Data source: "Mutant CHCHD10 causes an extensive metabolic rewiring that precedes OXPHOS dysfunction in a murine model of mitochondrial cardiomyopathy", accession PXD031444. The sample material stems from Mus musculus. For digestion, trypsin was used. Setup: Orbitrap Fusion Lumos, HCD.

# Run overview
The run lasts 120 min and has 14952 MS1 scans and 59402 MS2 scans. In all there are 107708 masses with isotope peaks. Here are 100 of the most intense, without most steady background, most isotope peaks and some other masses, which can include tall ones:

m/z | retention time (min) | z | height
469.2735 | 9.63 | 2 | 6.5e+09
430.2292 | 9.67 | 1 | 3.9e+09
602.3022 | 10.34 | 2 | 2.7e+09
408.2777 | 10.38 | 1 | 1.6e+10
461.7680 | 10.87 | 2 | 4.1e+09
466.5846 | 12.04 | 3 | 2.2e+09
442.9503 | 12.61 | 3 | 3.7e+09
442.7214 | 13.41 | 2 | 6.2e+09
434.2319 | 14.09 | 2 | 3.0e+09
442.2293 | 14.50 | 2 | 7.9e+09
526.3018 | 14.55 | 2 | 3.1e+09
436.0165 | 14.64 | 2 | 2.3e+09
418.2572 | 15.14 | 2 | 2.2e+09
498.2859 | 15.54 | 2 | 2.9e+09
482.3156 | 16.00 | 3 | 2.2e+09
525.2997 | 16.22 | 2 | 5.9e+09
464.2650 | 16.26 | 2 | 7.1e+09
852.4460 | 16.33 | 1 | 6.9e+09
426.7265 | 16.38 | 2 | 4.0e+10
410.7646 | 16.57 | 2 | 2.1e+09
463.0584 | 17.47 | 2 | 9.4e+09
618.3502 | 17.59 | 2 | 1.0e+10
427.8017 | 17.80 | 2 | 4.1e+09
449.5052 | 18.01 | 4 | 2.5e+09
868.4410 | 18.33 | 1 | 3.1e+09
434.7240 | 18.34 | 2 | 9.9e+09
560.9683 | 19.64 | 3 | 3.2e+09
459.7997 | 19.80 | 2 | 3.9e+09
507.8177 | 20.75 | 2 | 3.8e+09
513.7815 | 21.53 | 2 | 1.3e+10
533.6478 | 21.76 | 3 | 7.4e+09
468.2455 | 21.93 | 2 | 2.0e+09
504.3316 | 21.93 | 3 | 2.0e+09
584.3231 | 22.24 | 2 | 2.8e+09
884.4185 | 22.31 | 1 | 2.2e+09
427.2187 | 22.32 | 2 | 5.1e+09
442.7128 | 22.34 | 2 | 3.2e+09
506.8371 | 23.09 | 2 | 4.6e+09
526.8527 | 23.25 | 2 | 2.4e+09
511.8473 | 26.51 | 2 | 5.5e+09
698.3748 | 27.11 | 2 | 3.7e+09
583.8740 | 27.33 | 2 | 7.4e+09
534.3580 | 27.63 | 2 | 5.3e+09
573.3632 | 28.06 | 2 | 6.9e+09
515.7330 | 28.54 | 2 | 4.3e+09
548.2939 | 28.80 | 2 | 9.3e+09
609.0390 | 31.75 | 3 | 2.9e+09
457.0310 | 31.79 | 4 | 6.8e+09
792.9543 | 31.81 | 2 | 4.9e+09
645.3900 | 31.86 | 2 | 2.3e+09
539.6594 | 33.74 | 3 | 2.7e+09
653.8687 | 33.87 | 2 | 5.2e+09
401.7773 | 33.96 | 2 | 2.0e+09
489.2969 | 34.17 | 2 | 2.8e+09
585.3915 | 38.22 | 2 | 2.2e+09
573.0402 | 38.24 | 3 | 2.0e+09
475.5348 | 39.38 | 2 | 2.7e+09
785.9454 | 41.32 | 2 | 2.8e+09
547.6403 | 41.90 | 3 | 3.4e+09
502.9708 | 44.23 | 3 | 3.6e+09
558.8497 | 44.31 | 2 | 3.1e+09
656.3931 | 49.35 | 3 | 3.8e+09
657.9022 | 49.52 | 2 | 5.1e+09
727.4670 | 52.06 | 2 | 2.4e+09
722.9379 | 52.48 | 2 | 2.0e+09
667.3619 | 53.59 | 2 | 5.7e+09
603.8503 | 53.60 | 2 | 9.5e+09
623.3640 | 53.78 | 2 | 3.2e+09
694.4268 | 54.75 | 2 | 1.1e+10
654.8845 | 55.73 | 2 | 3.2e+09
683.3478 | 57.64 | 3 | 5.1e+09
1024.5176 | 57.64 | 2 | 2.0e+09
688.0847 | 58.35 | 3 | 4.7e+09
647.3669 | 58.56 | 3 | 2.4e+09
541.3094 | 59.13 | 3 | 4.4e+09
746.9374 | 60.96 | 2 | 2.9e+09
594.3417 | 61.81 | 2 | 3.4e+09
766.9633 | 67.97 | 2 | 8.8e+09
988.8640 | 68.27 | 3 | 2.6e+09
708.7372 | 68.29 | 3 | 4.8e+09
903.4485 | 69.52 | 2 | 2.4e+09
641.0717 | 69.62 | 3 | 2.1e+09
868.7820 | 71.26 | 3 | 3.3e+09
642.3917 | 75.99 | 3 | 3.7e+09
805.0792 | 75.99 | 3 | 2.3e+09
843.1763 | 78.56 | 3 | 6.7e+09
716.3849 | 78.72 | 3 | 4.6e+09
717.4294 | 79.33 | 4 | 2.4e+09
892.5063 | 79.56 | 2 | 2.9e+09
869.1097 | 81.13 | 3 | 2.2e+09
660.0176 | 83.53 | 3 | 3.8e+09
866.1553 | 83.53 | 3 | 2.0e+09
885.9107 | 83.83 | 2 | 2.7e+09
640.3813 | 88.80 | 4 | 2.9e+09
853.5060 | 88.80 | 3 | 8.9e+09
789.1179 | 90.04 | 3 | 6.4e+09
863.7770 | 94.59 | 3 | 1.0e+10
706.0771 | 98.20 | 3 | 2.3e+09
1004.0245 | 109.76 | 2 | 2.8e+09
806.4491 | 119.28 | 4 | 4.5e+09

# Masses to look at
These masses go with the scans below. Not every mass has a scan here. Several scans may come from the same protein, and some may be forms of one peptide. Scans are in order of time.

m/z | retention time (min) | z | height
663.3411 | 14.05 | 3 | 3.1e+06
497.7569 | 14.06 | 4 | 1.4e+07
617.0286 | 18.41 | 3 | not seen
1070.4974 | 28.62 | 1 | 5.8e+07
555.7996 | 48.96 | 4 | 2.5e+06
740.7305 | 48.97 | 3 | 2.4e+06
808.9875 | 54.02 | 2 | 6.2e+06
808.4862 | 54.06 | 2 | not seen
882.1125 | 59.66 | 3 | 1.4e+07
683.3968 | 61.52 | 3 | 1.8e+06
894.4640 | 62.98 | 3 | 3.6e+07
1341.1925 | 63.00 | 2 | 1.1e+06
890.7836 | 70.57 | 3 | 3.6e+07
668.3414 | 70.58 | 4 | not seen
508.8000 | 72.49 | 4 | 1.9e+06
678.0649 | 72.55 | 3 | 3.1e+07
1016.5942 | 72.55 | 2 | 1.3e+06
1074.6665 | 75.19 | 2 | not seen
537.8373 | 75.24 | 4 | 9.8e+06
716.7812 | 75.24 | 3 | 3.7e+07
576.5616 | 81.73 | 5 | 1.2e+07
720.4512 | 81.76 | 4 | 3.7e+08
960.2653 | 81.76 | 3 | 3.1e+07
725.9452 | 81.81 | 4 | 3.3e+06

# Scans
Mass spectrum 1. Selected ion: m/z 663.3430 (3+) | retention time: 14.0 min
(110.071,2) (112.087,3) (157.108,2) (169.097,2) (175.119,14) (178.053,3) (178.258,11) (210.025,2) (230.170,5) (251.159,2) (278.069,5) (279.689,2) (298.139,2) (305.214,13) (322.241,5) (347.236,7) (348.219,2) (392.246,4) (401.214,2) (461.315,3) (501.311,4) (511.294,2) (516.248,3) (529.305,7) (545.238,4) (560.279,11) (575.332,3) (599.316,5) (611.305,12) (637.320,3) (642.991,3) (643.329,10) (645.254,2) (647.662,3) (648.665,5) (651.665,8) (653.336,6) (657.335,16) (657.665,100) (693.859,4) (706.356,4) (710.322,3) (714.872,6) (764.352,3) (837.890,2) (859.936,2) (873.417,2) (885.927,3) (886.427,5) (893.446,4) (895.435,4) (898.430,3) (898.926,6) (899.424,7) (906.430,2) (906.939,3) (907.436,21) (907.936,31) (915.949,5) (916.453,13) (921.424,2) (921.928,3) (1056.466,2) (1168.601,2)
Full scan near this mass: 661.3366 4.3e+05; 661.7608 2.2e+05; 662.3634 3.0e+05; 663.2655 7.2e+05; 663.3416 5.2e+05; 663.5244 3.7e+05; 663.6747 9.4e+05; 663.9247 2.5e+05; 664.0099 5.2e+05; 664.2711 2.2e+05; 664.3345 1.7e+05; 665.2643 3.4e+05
What it could be:
- [TMTpro]-RMFGGSGTSSRPSSNR | possible
Protein: Vimentin (Vim, P20152), if the peptide is right
Matched peaks: precursor-17(3+) at 657.665 | precursor-18(3+) at 657.335 | y1 at 175.119 | whole tag at 305.214 | y5 at 560.279 | b11(2+) at 714.872 | b11-17(2+) at 706.356 | b1 at 461.315 | R-17 immonium at 112.087 | b2-17 at 575.332 | y15(2+) at 764.352 | y10-17(2+) at 516.248 | y8-17 at 873.417 | y1-18 at 157.108

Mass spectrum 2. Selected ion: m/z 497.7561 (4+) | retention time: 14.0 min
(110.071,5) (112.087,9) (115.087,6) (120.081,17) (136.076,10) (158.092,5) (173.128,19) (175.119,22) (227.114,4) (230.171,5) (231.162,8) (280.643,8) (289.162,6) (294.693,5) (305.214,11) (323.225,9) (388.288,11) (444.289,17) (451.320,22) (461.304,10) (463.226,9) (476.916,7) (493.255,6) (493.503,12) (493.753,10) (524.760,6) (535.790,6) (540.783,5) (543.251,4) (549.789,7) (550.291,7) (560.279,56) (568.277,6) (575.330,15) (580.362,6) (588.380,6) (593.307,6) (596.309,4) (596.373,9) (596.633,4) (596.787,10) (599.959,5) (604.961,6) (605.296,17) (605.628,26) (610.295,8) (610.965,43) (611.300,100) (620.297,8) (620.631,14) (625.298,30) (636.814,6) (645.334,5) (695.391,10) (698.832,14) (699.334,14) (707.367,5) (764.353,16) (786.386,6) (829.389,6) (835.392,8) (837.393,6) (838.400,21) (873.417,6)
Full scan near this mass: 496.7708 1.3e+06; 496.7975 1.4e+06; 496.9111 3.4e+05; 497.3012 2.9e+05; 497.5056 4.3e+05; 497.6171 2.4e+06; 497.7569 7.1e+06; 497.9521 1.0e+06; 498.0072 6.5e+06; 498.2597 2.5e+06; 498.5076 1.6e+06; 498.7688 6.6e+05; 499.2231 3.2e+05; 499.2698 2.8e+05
What it could be:
- [TMTpro]-RMFGGSGTSSRPSSNR | confident
Protein: Vimentin (Vim, P20152)
Matched peaks: y5 at 560.279 | y13(2+) at 625.298 | y1 at 175.119 | F immonium at 120.081 | y15(2+) at 764.353 | b2-17 at 575.330 | y14(2+)+i at 699.334 | y14(2+) at 698.832 | precursor-17(4+) at 493.503 | whole tag at 305.214 | precursor-17(4+)+i at 493.753 | y12(2+) at 596.787 | y4 at 463.226 | R-17 immonium at 112.087 | y5(2+) at 280.643 | b1(2+) at 231.162 | b8(2+)+i at 550.291 | b8(2+) at 549.789 | b11(3+) at 476.916 | b10(2+) at 636.814 | b9(2+) at 593.307 | y10(2+) at 524.760 | y11(2+) at 568.277 | precursor-18(4+) at 493.255 | y8-17 at 873.417 | y7-17 at 786.386 | y2 at 289.162 | b8-18(2+) at 540.783 | y1-17 at 158.092 | y5-17 at 543.251

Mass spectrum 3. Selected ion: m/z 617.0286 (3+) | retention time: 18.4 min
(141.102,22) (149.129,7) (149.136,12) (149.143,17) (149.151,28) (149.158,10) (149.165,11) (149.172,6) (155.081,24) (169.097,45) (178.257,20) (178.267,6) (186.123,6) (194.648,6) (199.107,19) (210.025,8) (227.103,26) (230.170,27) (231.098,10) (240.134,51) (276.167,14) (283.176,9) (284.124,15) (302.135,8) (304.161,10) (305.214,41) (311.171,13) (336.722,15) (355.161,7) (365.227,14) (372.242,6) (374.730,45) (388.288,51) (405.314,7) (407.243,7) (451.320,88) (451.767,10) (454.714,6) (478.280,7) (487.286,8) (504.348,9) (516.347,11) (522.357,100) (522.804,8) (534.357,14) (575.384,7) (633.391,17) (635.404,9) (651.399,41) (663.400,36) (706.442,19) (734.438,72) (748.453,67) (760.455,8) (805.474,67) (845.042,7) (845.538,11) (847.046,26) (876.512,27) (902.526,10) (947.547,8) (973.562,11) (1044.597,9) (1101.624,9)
What it could be:
- [TMTpro]-RLGSSAAPIPRYTR | probable
Protein: m-AAA protease-interacting protein 1, mitochondrial (Maip1, Q8BHE8)
Matched peaks: b5 at 805.474 | whole tag at 305.214 | b6 at 876.512 | y2 at 276.167 | y8 at 973.562 | y7 at 902.526 | y7(2+) at 451.767 | b8 at 1044.597 | b7 at 947.547 | b8(2+) at 522.804 | y8(2+) at 487.286 | y8-18(2+) at 478.280

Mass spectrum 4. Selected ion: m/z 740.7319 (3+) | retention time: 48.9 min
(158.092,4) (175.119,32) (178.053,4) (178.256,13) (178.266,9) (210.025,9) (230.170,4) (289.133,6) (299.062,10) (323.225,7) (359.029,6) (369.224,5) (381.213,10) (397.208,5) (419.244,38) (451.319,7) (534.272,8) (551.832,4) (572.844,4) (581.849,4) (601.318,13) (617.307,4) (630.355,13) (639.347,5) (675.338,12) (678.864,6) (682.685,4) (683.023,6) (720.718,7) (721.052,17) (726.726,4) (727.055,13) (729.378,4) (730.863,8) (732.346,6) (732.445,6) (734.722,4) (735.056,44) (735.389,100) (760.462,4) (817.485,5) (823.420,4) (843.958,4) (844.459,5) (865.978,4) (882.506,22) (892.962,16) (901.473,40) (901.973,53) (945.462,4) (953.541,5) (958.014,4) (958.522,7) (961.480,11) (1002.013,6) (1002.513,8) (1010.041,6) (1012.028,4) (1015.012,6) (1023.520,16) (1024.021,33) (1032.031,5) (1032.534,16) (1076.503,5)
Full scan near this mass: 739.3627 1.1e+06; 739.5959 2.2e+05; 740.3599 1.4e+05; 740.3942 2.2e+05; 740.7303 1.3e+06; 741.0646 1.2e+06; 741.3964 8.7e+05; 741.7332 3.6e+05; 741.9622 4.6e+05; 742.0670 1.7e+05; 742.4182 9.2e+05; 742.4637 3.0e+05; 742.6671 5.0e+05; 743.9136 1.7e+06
What it could be:
- [TMTpro]-ARVEVERDNLAEDIMR | probable
Protein: Vimentin (Vim, P20152)
Matched peaks: precursor-17(3+)+i at 735.389 | b13(2+)+i at 901.973 | precursor-17(3+) at 735.056 | b13(2+) at 901.473 | y3 at 419.244 | y1 at 175.119 | b13-17(2+) at 892.962 | b8(2+) at 630.355 | y8 at 961.480 | y4 at 534.272 | y12(2+) at 730.863 | b14(2+)+i at 958.522 | y2-17 at 289.133 | b9-17(2+) at 678.864 | b12(2+)+i at 844.459 | y9 at 1076.503 | b14(2+) at 958.014 | b12(2+) at 843.958 | precursor-18(3+) at 734.722 | b4 at 760.462 | y1-17 at 158.092 | b7(2+) at 572.844

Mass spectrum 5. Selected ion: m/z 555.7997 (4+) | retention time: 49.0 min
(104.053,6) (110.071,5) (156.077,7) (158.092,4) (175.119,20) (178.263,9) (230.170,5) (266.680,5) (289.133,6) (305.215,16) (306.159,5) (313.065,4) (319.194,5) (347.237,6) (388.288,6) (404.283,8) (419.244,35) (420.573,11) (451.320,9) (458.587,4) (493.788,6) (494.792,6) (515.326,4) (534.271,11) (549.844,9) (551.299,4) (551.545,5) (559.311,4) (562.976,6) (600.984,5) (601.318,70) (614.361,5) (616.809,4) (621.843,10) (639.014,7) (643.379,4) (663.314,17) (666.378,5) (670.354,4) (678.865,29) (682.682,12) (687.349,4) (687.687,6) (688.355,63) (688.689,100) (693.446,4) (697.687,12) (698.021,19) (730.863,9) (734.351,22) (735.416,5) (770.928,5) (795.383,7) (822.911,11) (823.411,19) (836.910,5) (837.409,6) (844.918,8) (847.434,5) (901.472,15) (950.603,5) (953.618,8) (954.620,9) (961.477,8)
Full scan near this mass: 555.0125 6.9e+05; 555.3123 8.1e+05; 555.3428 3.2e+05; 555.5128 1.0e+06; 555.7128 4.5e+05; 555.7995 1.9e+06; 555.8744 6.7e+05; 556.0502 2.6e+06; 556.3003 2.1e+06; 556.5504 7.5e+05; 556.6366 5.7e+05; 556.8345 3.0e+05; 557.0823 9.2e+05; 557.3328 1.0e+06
The same neutral mass as scan 4, in a different charge state and at about the same time. The peaks in common include scan 4's b13(2+), y1, y3, y4, y8 and y12(2+).
What it could be:
- [TMTpro]-ARVEVERDNLAEDIMR | confident
Protein: Vimentin (Vim, P20152)
Matched peaks: b13(3+) at 601.318 | y3 at 419.244 | b9-17(2+) at 678.865 | y6 at 734.351 | y1 at 175.119 | y5 at 663.314 | whole tag at 305.215 | b13(2+) at 901.472 | b8(3+) at 420.573 | y4 at 534.271 | b8-17(2+) at 621.843 | y12(2+) at 730.863 | y14(2+) at 844.918 | y8 at 961.477 | b14(3+) at 639.014 | y13(2+) at 795.383 | y2-17 at 289.133 | b6(2+) at 494.792 | M immonium at 104.053 | b12(3+) at 562.976 | b2(2+) at 266.680 | precursor-17(4+) at 551.545 | b11-17(2+) at 770.928 | y2 at 306.159 | y7 at 847.434 | y1-17 at 158.092 | b9(3+) at 458.587 | y10(2+) at 616.809 | precursor-18(4+) at 551.299 | b2-17 at 515.326

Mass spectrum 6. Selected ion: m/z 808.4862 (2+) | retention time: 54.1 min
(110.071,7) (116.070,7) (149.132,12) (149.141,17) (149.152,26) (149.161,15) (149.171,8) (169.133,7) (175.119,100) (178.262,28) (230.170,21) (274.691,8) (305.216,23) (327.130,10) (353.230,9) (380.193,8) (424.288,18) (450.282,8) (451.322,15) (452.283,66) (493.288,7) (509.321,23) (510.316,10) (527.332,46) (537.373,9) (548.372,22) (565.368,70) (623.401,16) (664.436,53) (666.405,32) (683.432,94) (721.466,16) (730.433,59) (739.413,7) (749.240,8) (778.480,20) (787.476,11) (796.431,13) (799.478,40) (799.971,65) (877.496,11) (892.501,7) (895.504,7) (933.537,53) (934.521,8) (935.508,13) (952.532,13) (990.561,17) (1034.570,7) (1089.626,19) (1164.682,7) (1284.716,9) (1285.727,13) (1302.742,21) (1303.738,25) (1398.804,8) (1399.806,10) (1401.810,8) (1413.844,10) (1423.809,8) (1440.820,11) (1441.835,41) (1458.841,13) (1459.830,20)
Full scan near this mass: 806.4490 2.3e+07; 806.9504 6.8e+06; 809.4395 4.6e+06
What it could be:
- [TMTpro]-FLVGPDGVPVRR | confident
Protein: Glutathione peroxidase 1 (Gpx1, P11352)
Matched peaks: y1 at 175.119 | y6 at 683.432 | b2 at 565.368 | b1 at 452.283 | precursor-17(2+) at 799.971 | b3 at 664.436 | b6 at 933.537 | b11 at 1441.835 | precursor-18(2+) at 799.478 | y6-17 at 666.405 | whole tag at 305.216 | b8 at 1089.626 | a1 at 424.288 | b7 at 990.561 | b4 at 721.466 | y9-17 at 935.508 | y9 at 952.532 | y8-18 at 877.496 | y4-17 at 510.316 | int(GPDG) at 327.130 | a2 at 537.373 | int(PVR) at 353.230 | y9-18 at 934.521 | y11 at 1164.682 | y10-17 at 1034.570 | y8 at 895.504

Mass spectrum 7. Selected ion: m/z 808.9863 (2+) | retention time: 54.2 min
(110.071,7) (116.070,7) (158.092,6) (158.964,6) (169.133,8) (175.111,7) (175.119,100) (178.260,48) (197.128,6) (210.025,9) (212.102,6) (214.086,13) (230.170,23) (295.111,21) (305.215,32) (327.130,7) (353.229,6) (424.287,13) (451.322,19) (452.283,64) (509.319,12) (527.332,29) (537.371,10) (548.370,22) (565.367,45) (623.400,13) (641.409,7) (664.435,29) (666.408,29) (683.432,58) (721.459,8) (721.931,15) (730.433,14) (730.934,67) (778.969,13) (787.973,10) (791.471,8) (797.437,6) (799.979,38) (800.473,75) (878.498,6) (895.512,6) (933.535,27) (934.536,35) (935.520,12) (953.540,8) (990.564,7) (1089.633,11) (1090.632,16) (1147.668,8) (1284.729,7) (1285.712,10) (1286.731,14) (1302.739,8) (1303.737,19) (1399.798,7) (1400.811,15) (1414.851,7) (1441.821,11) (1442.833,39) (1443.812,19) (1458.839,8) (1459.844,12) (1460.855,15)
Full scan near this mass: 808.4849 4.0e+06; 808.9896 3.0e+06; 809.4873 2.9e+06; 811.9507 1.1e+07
What it could be:
- [TMTpro]-FLVGPDGVPVRR with an M+1 precursor | confident
Protein: Glutathione peroxidase 1 (Gpx1, P11352)
Matched peaks: y1 at 175.119 | precursor-17(2+)+i at 800.473 | b1 at 452.283 | y6 at 683.432 | b2 at 565.367 | precursor-17(2+) at 799.979 | b6+i at 934.536 | whole tag at 305.215 | y6-17 at 666.408 | b3 at 664.435 | b6 at 933.535 | b8+i at 1090.632 | a1 at 424.287 | b8 at 1089.633 | a2 at 537.371 | b4 at 721.459 | int(VP-28) at 169.133 | y11-17 at 1147.668 | b7 at 990.564 | int(GPDG) at 327.130 | y8 at 895.512 | y1-17 at 158.092 | int(VP) at 197.128 | int(PVR) at 353.229

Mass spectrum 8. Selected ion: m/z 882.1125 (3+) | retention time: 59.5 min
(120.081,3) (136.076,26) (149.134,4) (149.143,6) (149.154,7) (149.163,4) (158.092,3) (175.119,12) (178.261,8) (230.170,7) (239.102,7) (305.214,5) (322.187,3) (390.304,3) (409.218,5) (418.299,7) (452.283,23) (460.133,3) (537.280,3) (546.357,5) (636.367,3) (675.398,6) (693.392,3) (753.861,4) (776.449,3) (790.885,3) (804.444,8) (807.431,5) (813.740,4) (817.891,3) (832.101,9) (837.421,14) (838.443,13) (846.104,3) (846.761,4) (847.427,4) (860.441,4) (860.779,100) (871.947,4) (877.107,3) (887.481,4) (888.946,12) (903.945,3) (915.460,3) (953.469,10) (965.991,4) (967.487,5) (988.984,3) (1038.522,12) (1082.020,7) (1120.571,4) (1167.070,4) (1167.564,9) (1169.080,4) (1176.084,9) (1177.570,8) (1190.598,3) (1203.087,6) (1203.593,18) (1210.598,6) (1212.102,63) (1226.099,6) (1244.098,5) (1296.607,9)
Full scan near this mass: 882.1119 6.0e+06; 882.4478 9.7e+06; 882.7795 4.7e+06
What it could be:
- [TMTpro]-LQEEM[Oxidation]LQREEAESTLQSFR | confident
Protein: Vimentin (Vim, P20152)
Matched peaks: precursor-64(3+) at 860.779 | y7 at 838.443 | y1 at 175.119 | y9 at 1038.522 | y11 at 1296.607 | y10 at 1167.564 | b4 at 804.444 | b1 at 418.299 | b3 at 675.398 | y8 at 967.487 | y3 at 409.218 | whole tag at 305.214 | b2 at 546.357 | y14(2+) at 847.427 | b5-64 at 887.481 | a1 at 390.304 | a4 at 776.449 | y1-17 at 158.092 | F immonium at 120.081 | y13(2+) at 790.885 | y2 at 322.187 | b14-18(2+) at 988.984 | y4 at 537.280 | b12(2+) at 903.945

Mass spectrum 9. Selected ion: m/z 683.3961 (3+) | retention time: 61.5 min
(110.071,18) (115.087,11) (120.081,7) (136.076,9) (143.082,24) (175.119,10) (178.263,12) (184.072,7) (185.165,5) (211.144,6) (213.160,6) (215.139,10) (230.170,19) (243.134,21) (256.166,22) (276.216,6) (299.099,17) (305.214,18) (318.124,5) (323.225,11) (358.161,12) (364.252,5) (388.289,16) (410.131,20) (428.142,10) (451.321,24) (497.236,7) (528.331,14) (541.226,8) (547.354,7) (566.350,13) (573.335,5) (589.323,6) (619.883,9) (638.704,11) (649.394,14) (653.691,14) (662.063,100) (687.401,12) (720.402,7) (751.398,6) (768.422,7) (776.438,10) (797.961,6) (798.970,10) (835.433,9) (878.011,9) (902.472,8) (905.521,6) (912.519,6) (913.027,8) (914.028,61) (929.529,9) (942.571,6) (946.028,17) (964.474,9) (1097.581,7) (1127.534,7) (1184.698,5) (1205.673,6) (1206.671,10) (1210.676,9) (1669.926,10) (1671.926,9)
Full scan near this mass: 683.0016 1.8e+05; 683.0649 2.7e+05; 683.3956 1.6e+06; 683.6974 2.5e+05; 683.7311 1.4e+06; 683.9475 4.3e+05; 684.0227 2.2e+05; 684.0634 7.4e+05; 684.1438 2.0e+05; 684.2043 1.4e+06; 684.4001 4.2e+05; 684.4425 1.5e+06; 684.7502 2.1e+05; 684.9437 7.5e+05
What it could be:
- [TMTpro]-M[Oxidation]ALDIEIATYRK[TMTpro] | probable
Protein: Vimentin (Vim, P20152) (or a close relative)
Matched peaks: precursor-64(3+) at 662.063 | y1 at 451.321 | whole tag at 305.214 | y8(2+) at 649.394 | y6(2+) at 528.331 | b4-64 at 687.401 | y11(2+) at 798.970 | b6-64 at 929.529 | Y immonium at 136.076 | y5 at 942.571 | b4 at 751.398 | y7 at 1184.698

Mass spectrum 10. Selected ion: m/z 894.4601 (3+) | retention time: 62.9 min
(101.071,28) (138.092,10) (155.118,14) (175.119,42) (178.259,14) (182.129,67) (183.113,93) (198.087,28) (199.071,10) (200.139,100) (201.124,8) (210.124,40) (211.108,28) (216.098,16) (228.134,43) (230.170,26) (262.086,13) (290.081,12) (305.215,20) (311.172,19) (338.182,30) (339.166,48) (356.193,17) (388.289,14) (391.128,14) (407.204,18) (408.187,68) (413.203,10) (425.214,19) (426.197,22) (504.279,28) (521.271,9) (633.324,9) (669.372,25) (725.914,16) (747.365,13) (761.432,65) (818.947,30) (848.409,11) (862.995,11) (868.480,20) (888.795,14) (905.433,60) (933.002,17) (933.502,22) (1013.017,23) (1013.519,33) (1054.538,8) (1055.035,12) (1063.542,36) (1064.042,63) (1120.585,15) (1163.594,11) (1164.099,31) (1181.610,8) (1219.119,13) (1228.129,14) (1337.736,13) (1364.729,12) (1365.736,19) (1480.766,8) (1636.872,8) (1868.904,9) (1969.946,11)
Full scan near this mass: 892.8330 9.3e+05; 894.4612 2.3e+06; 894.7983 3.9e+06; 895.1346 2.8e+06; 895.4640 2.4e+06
What it could be:
- QVQSLTC[Carbamidomethyl]EVDALK[TMTpro]GTNESLER | confident
Protein: Vimentin (Vim, P20152)
Matched peaks: a2 at 200.139 | int(SL-18) at 183.113 | y11(2+) at 761.432 | y16(2+)+i at 1064.042 | y8 at 905.433 | b3-17 at 339.166 | b2 at 228.134 | y1 at 175.119 | b2-18 at 210.124 | y16(2+) at 1063.542 | y15(2+)+i at 1013.519 | y18(2+)+i at 1164.099 | b3-18 at 338.182 | y12(2+) at 818.947 | int(QS-18) at 198.087 | y4 at 504.279 | b2-17 at 211.108 | a1 at 101.071 | y9(2+) at 669.372 | y15(2+) at 1013.017 | b4-17 at 426.197 | y14(2+)+i at 933.502 | y13(2+) at 868.480 | whole tag at 305.215 | b4-18 at 425.214 | y14(2+) at 933.002 | b3 at 356.193 | int(QS) at 216.098 | y10(2+) at 725.914 | int(TC[Carbamidomethyl]E) at 391.128 | precursor-17(3+) at 888.795 | y19-17(2+) at 1219.119 | y9 at 1337.736 | y6 at 747.365 | int(TC[Carbamidomethyl]) at 262.086 | int(C[Carbamidomethyl]E) at 290.081 | y16-17(2+) at 1055.035 | y18(2+) at 1163.594 | y7 at 848.409 | y5 at 633.324 | int(SL) at 201.124 | y16-18(2+) at 1054.538 | y12 at 1636.872

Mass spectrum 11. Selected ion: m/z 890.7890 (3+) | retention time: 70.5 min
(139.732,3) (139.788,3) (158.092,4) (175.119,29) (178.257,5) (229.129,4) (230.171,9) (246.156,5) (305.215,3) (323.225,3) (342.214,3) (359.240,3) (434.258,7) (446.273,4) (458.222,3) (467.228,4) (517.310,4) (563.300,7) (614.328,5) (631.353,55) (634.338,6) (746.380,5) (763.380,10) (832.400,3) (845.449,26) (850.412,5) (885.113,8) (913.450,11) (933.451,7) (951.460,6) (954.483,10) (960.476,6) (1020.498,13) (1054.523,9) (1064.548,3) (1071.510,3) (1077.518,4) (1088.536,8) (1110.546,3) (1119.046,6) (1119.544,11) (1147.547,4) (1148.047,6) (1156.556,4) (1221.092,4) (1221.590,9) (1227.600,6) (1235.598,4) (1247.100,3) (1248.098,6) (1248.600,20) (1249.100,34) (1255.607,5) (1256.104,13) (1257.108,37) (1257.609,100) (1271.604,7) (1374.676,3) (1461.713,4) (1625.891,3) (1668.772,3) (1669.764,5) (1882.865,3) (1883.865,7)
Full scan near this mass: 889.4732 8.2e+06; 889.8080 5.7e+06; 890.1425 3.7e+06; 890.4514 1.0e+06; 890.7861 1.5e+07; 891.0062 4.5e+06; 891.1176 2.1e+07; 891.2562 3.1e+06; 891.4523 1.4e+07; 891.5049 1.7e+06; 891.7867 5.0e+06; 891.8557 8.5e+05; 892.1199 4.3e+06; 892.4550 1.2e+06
What it could be:
- [TMTpro]-EEAESTLQSFRQDVDNASLAR | probable
Protein: Vimentin (Vim, P20152)
Matched peaks: y6 at 631.353 | y1 at 175.119 | y8 at 845.449 | b15(2+) at 1020.498 | b13(2+) at 913.450 | y20(2+)+i at 1119.544 | b4 at 763.380 | y17(2+) at 954.483 | y19(2+) at 1054.523 | y10 at 1088.536 | precursor-17(3+) at 885.113 | b1 at 434.258 | b2 at 563.300 | b6-18 at 933.451 | b6 at 951.460 | b18-17(2+) at 1148.047 | y9 at 960.476 | b3 at 634.338 | y11-17 at 1227.600 | y20(2+) at 1119.046 | y7 at 746.380 | b5 at 850.412 | y6-17 at 614.328 | y2 at 246.156 | y5 at 517.310 | y1-17 at 158.092 | y4 at 446.273 | y2-17 at 229.129 | b16(2+) at 1077.518 | b18-18(2+) at 1147.547 | y13-17 at 1461.713 | b18(2+) at 1156.556 | y3 at 359.240 | b7 at 1064.548 | y12-17 at 1374.676 | y10-17 at 1071.510 | whole tag at 305.215 | b5-18 at 832.400 | y3-17 at 342.214

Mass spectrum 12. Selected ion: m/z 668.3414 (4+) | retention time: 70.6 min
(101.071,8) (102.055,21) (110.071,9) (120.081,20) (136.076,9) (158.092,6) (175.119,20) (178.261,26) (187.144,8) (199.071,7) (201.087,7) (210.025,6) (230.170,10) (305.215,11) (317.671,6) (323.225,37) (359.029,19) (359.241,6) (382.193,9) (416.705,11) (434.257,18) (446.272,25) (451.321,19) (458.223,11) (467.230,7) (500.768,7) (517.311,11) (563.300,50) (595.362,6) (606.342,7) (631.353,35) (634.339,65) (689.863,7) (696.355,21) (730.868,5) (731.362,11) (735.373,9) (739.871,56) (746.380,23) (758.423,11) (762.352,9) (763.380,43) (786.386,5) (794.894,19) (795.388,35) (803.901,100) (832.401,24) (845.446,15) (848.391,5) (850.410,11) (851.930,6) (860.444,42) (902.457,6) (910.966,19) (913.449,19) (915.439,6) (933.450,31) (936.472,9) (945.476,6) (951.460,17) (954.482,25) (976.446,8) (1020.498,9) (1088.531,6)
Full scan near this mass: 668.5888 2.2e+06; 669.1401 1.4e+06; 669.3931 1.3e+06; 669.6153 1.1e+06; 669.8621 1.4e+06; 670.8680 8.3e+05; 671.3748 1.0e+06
The same neutral mass as scan 11, at another charge and at about the same time. Recurring here: that scan's y3, y4, y5, y6, y7, y8, y10 and y17(2+).
What it could be:
- [TMTpro]-EEAESTLQSFRQDVDNASLAR | confident
Protein: Vimentin (Vim, P20152)
Matched peaks: y14(2+) at 803.901 | b3 at 634.339 | y13(2+) at 739.871 | b2 at 563.300 | b4 at 763.380 | y15(2+) at 860.444 | y14-17(2+) at 795.388 | y6 at 631.353 | b6-18 at 933.450 | y17(2+) at 954.482 | y4 at 446.272 | b5-18 at 832.401 | y7 at 746.380 | y12(2+) at 696.355 | E immonium at 102.055 | F immonium at 120.081 | y1 at 175.119 | b13(2+) at 913.449 | y14-18(2+) at 794.894 | y16(2+) at 910.966 | b1 at 434.257 | b6 at 951.460 | y8 at 845.446 | y13-17(2+) at 731.362 | b5 at 850.410 | y5 at 517.311 | whole tag at 305.215 | b15(2+) at 1020.498 | Q immonium at 101.071 | int(EA) at 201.087 | a3 at 606.342 | y16-17(2+) at 902.457 | y3 at 359.241 | y1-17 at 158.092 | y10 at 1088.531 | y15-17(2+) at 851.930 | y17-18(2+) at 945.476 | y13-18(2+) at 730.868

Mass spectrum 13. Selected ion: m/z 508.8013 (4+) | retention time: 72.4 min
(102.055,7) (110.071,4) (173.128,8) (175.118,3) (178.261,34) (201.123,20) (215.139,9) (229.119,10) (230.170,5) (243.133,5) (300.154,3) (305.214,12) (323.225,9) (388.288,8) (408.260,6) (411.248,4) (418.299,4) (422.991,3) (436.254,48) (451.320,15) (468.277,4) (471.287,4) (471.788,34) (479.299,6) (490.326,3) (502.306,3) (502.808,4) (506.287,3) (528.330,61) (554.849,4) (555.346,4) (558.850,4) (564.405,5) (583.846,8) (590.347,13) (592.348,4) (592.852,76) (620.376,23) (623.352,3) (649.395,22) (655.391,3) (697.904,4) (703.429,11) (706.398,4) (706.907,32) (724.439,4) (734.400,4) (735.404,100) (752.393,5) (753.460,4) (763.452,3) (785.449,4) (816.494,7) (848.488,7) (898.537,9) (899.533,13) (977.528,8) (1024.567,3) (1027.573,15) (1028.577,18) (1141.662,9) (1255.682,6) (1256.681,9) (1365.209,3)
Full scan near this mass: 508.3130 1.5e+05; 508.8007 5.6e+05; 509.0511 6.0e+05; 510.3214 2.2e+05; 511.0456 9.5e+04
Relative to scan 9, the neutral mass is about 15.99 Da lighter. The peaks in common include that scan's y1, y6(2+) and y8(2+). Shifted by that mass: scan 9's b4 to 735.404.
What it could be:
- [TMTpro]-MALDIEIATYRK[TMTpro] | confident
Protein: Vimentin (Vim, P20152) (or a close relative)
Matched peaks: b4 at 735.404 | y7(2+) at 592.852 | y6(2+) at 528.330 | b1 at 436.254 | y5(2+) at 471.788 | y9(2+) at 706.907 | b3 at 620.376 | y8(2+) at 649.395 | int(LD-28) at 201.123 | y1 at 451.320 | whole tag at 305.214 | int(LD) at 229.119 | int(IE-28) at 215.139 | y7-18(2+) at 583.846 | b6 at 977.528 | b5 at 848.488 | E immonium at 102.055 | a1 at 408.260 | a2 at 479.299 | int(IE) at 243.133 | y9-18(2+) at 697.904 | y3-17 at 753.460 | int(ALD) at 300.154 | y10(2+) at 763.452

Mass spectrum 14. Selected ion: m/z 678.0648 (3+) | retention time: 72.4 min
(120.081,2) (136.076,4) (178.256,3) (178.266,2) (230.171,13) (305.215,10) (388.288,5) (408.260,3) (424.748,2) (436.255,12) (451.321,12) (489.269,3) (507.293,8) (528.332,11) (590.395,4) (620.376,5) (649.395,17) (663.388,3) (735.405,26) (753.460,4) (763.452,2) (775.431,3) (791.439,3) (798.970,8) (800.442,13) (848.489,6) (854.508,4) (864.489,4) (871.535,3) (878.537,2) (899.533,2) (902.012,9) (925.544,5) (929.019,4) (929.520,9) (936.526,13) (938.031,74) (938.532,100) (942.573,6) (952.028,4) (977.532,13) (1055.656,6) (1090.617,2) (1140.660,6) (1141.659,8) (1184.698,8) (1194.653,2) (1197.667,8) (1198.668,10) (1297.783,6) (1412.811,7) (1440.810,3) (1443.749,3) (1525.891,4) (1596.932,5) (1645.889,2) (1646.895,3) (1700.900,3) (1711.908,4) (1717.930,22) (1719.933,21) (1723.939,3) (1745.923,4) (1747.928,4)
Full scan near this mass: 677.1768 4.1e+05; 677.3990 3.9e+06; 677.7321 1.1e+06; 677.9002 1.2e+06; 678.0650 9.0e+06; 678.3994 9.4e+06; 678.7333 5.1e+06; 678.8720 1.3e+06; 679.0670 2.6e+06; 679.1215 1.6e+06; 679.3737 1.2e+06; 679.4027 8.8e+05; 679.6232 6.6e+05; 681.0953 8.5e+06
Same neutral mass as scan 13, at another charge and at about the same time. Recurring here: that scan's b3, b4, b5, b6, y1, y6(2+), y8(2+) and y10(2+).
What it could be:
- [TMTpro]-MALDIEIATYRK[TMTpro] | confident
Protein: Vimentin (Vim, P20152) (or a close relative)
Matched peaks: b4 at 735.405 | y8(2+) at 649.395 | b6 at 977.532 | y1 at 451.321 | b1 at 436.255 | y6(2+) at 528.332 | whole tag at 305.215 | y7 at 1184.698 | y11(2+) at 798.970 | b2 at 507.293 | y9 at 1412.811 | y5 at 942.573 | y8 at 1297.783 | y6 at 1055.656 | b5 at 848.489 | y5-17 at 925.544 | y11 at 1596.932 | b3 at 620.376 | y4-17 at 854.508 | y2-17 at 590.395 | y3-17 at 753.460 | y10 at 1525.891 | Y immonium at 136.076 | a1 at 408.260 | y4 at 871.535 | b11(2+) at 791.439 | b7 at 1090.617 | y10(2+) at 763.452

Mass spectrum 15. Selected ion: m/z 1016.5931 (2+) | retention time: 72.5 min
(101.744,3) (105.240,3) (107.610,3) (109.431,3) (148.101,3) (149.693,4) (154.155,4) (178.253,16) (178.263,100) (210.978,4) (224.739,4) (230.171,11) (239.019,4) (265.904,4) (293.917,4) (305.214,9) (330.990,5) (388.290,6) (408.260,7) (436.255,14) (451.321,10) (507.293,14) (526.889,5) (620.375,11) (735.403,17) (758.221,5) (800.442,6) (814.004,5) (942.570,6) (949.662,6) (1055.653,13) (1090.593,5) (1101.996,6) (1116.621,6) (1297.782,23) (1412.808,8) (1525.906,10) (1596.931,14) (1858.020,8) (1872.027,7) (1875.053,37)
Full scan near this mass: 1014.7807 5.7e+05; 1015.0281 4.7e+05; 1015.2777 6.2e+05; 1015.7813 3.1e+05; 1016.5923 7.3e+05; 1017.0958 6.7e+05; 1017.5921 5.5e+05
Same neutral mass as scan 14, at another charge and at about the same time. Shared peaks include scan 14's b4, y1, y5, y6, y8, y9, y10 and y11.
What it could be:
- [TMTpro]-MALDIEIATYRK[TMTpro] | confident
Protein: Vimentin (Vim, P20152) (or a close relative)
Matched peaks: y8 at 1297.782 | b4 at 735.403 | b1 at 436.255 | y11 at 1596.931 | b2 at 507.293 | y6 at 1055.653 | b3 at 620.375 | y1 at 451.321 | y10 at 1525.906 | whole tag at 305.214 | y9 at 1412.808 | a1 at 408.260 | y5 at 942.570

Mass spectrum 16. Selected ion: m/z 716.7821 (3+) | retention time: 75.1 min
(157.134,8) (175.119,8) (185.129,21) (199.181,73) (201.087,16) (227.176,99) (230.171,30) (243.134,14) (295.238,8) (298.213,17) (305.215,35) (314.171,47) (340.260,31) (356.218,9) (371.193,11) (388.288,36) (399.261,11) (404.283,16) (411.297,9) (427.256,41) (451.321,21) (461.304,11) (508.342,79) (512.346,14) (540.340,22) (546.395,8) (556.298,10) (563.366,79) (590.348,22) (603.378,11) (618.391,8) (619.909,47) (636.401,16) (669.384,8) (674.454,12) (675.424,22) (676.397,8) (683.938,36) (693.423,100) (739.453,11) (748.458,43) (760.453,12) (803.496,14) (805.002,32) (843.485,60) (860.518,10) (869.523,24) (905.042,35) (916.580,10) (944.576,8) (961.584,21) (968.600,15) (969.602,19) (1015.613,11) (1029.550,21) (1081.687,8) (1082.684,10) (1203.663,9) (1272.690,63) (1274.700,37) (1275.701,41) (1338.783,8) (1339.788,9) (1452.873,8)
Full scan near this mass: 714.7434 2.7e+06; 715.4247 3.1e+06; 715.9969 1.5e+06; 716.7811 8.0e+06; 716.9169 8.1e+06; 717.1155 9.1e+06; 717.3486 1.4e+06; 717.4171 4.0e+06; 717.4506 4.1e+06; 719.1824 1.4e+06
What it could be:
- ILLAELEQLK[TMTpro]GQGK[TMTpro] | confident
Protein: Vimentin (Vim, P20152)
Matched peaks: y4 at 693.423 | b2 at 227.176 | y5(2+) at 563.366 | y2 at 508.342 | a2 at 199.181 | int(LAE) at 314.171 | y6(2+) at 619.909 | y8(2+) at 748.458 | int(LLAE) at 427.256 | y7(2+) at 683.938 | whole tag at 305.215 | y11(2+) at 905.042 | y9(2+) at 805.002 | b3 at 340.260 | y10(2+) at 869.523 | b5 at 540.340 | y7-17(2+) at 675.424 | y1 at 451.321 | int(LA) at 185.129 | y12(2+) at 961.584 | int(LLA) at 298.213 | int(AE) at 201.087 | y3 at 636.401 | int(EL) at 243.134 | int(EQLK[TMTpro]) at 803.496 | a5 at 512.346 | int(QLK[TMTpro]) at 674.454 | y8-18(2+) at 739.453 | int(LEQ) at 371.193 | y10-18(2+) at 860.518 | b4 at 411.297 | y3-18 at 618.391 | y4-17 at 676.397 | int(LK[TMTpro]) at 546.395 | int(LA-28) at 157.134

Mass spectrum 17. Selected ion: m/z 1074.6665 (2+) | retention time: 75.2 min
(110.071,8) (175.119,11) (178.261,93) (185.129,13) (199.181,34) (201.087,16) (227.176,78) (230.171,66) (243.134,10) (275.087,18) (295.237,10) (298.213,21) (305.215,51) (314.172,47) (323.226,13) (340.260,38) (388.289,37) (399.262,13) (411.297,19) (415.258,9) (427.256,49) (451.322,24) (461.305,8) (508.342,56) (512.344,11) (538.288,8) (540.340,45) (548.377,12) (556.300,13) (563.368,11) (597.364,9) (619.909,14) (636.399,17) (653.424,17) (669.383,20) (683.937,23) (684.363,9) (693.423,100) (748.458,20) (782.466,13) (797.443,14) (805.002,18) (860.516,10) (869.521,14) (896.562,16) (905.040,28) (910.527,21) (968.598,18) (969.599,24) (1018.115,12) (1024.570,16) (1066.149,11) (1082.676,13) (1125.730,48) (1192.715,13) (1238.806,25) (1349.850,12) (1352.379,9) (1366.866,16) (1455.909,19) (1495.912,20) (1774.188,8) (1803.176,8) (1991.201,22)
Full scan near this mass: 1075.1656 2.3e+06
Same neutral mass as scan 16, in a different charge state and at about the same time. The peaks in common include that scan's y2, y3, y4, y7(2+), y8(2+), y9(2+), y10(2+) and y11(2+).
What it could be:
- ILLAELEQLK[TMTpro]GQGK[TMTpro] | confident
Protein: Vimentin (Vim, P20152)
Matched peaks: y4 at 693.423 | b2 at 227.176 | y2 at 508.342 | whole tag at 305.215 | int(LLAE) at 427.256 | y5 at 1125.730 | int(LAE) at 314.172 | b5 at 540.340 | b3 at 340.260 | a2 at 199.181 | y11(2+) at 905.040 | y6 at 1238.806 | y1 at 451.322 | y7(2+) at 683.937 | b8 at 910.527 | int(LLA) at 298.213 | y8 at 1495.912 | y8(2+) at 748.458 | b10 at 1455.909 | b4 at 411.297 | y9(2+) at 805.002 | b6 at 653.424 | y3 at 636.399 | int(AE) at 201.087 | y7 at 1366.866 | y10(2+) at 869.521 | int(LA) at 185.129 | b7 at 782.466 | y7-17 at 1349.850 | precursor-17(2+) at 1066.149 | a5 at 512.344 | int(EL) at 243.134 | y10-18(2+) at 860.516

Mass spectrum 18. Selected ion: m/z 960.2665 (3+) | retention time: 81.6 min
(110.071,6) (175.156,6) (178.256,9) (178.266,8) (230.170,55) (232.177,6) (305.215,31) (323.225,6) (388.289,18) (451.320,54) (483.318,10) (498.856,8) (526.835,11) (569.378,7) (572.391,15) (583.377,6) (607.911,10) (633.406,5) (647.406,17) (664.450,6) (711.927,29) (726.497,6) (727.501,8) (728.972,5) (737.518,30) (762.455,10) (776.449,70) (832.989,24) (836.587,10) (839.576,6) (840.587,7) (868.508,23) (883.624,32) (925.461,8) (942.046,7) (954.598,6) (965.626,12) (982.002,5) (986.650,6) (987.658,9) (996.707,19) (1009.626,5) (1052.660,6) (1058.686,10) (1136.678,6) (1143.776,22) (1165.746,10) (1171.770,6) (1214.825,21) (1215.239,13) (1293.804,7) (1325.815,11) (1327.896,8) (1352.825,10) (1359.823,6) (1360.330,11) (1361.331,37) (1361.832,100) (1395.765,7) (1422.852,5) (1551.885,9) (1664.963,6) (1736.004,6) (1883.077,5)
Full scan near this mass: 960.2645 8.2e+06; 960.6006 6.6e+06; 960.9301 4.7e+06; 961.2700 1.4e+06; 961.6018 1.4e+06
What it could be:
- [TMTpro]-K[TMTpro]VESLQEEIAFLK[TMTpro]K[TMTpro] | confident
Protein: Vimentin (Vim, P20152)
Matched peaks: b8(2+) at 776.449 | y1 at 451.320 | y2 at 883.624 | whole tag at 305.215 | b1 at 737.518 | b7(2+) at 711.927 | b9(2+) at 832.989 | b10(2+) at 868.508 | y4 at 1143.776 | y3 at 996.707 | b6(2+) at 647.406 | y4(2+) at 572.391 | b3 at 965.626 | b4(2+) at 526.835 | b5 at 1165.746 | b3(2+) at 483.318 | b2 at 836.587 | y5(2+) at 607.911 | b8 at 1551.885 | y3(2+) at 498.856 | y6 at 1327.896 | b11(2+) at 942.046 | b6 at 1293.804 | b5(2+) at 583.377 | b10 at 1736.004 | b4 at 1052.660 | b9 at 1664.963 | y6(2+) at 664.450 | precursor-17(3+) at 954.598 | y7(2+) at 728.972 | b7 at 1422.852 | b11 at 1883.077

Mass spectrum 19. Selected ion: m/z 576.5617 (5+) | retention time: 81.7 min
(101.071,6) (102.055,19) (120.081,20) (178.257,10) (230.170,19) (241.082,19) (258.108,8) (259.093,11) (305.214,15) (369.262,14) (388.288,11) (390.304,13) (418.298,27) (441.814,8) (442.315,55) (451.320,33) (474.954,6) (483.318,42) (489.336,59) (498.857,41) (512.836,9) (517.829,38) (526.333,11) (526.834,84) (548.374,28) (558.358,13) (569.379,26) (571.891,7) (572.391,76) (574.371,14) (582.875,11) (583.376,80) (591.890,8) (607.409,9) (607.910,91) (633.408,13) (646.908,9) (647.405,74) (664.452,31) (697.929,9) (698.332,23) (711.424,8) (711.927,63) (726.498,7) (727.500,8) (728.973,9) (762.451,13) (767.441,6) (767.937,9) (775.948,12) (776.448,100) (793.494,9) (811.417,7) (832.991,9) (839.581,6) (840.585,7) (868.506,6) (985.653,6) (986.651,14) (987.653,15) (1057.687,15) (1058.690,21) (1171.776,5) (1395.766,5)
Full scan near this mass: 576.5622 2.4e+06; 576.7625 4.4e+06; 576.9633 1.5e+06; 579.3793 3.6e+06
The same neutral mass as scan 18, in a different charge state and at about the same time. The peaks in common include scan 18's b9(2+), b10(2+), y1, y3(2+), y4(2+), y5(2+), y6(2+) and y7(2+).
What it could be:
- [TMTpro]-K[TMTpro]VESLQEEIAFLK[TMTpro]K[TMTpro] | confident
Protein: Vimentin (Vim, P20152)
Matched peaks: b8(2+) at 776.448 | y5(2+) at 607.910 | b4(2+) at 526.834 | b5(2+) at 583.376 | y4(2+) at 572.391 | b6(2+) at 647.405 | b7(2+) at 711.927 | y2(2+) at 442.315 | b3(2+) at 483.318 | y3(2+) at 498.857 | b4-18(2+) at 517.829 | y1 at 451.320 | y6(2+) at 664.452 | F immonium at 120.081 | int(EE-18) at 241.082 | E immonium at 102.055 | whole tag at 305.214 | b5-18(2+) at 574.371 | b1(2+) at 369.262 | int(EE) at 259.093 | y7(2+) at 728.973 | b9(2+) at 832.991 | y8(2+) at 793.494 | b8-17(2+) at 767.937 | int(QE) at 258.108 | b10(2+) at 868.506 | Q immonium at 101.071 | b8-18(2+) at 767.441

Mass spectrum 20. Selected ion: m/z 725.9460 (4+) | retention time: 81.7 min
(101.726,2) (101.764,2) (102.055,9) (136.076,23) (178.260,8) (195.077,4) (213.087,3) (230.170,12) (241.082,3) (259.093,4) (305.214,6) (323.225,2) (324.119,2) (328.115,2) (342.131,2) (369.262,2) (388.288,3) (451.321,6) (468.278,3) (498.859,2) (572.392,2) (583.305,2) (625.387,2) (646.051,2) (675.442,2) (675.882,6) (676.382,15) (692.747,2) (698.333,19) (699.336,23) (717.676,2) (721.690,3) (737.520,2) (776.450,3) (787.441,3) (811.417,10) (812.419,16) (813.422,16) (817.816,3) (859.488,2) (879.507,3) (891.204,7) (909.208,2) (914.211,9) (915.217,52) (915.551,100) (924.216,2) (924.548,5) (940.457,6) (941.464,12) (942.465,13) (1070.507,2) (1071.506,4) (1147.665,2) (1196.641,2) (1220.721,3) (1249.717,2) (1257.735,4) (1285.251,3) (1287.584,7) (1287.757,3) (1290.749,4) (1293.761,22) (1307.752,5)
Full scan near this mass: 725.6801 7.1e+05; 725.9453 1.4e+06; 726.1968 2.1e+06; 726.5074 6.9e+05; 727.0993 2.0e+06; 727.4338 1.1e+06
What it could be:
- [TMTpro]-K[TMTpro]VESLQEEIAFLK[TMTpro]K[TMTpro] with a sodium ion in place of a proton (+21.982 Da); the site is not settled | possible
Protein: Vimentin (Vim, P20152), if the peptide is right
Matched peaks: E immonium at 102.055 | y1 at 451.321 | whole tag at 305.214 | b8(2+) at 787.441 | b10(2+) at 879.507 | precursor-17(4+) at 721.690 | b1(2+) at 369.262 | y4(2+) at 572.392 | b1 at 737.520 | y11(3+) at 646.051 | y3(2+) at 498.859

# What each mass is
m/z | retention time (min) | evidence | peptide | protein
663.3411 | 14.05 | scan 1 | [TMTpro]-RMFGGSGTSSRPSSNR (uncertain) | Vim, if the peptide is right
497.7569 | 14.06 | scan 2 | [TMTpro]-RMFGGSGTSSRPSSNR | Vim
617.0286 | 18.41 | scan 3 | [TMTpro]-RLGSSAAPIPRYTR | Maip1
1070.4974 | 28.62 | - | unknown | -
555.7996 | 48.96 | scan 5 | [TMTpro]-ARVEVERDNLAEDIMR | Vim
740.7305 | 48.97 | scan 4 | [TMTpro]-ARVEVERDNLAEDIMR | Vim
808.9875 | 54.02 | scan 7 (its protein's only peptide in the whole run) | [TMTpro]-FLVGPDGVPVRR with an M+1 precursor | Gpx1 (rests on one peptide)
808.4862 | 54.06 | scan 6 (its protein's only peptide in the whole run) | [TMTpro]-FLVGPDGVPVRR | Gpx1 (rests on one peptide)
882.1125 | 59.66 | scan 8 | [TMTpro]-LQEEM[Oxidation]LQREEAESTLQSFR | Vim
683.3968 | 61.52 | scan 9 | [TMTpro]-M[Oxidation]ALDIEIATYRK[TMTpro] | Vim (or a close relative)
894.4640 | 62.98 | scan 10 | QVQSLTC[Carbamidomethyl]EVDALK[TMTpro]GTNESLER | Vim
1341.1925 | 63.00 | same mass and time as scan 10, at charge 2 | QVQSLTC[Carbamidomethyl]EVDALK[TMTpro]GTNESLER | Vim
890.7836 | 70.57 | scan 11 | [TMTpro]-EEAESTLQSFRQDVDNASLAR | Vim
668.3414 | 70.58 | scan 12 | [TMTpro]-EEAESTLQSFRQDVDNASLAR | Vim
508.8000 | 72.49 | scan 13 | [TMTpro]-MALDIEIATYRK[TMTpro] | Vim (or a close relative)
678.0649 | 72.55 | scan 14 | [TMTpro]-MALDIEIATYRK[TMTpro] | Vim (or a close relative)
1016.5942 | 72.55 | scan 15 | [TMTpro]-MALDIEIATYRK[TMTpro] | Vim (or a close relative)
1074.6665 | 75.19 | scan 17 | ILLAELEQLK[TMTpro]GQGK[TMTpro] | Vim
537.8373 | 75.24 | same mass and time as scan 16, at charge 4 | ILLAELEQLK[TMTpro]GQGK[TMTpro] | Vim
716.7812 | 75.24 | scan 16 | ILLAELEQLK[TMTpro]GQGK[TMTpro] | Vim
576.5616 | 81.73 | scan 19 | [TMTpro]-K[TMTpro]VESLQEEIAFLK[TMTpro]K[TMTpro] | Vim
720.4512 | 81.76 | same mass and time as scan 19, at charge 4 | [TMTpro]-K[TMTpro]VESLQEEIAFLK[TMTpro]K[TMTpro] | Vim
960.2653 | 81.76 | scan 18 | [TMTpro]-K[TMTpro]VESLQEEIAFLK[TMTpro]K[TMTpro] | Vim
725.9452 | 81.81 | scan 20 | [TMTpro]-K[TMTpro]VESLQEEIAFLK[TMTpro]K[TMTpro] + a sodium ion in place of a proton (+21.982 Da) (site open) (only a guess) | Vim, if the peptide is right

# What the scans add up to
- Scans 2, 4, 5, 8, 9, 10, 11, 12, 13, 14, 15, 16, 17, 18 and 19: 8 peptides of Vimentin (Vim, P20152). These scans cover residues 13-28, 130-143, 169-184, 189-217, 223-236, 322-342 and 391-402 of its 466 residues. 1 of the peptides could also come from a close relative. Scans 1 and 20 may belong here too.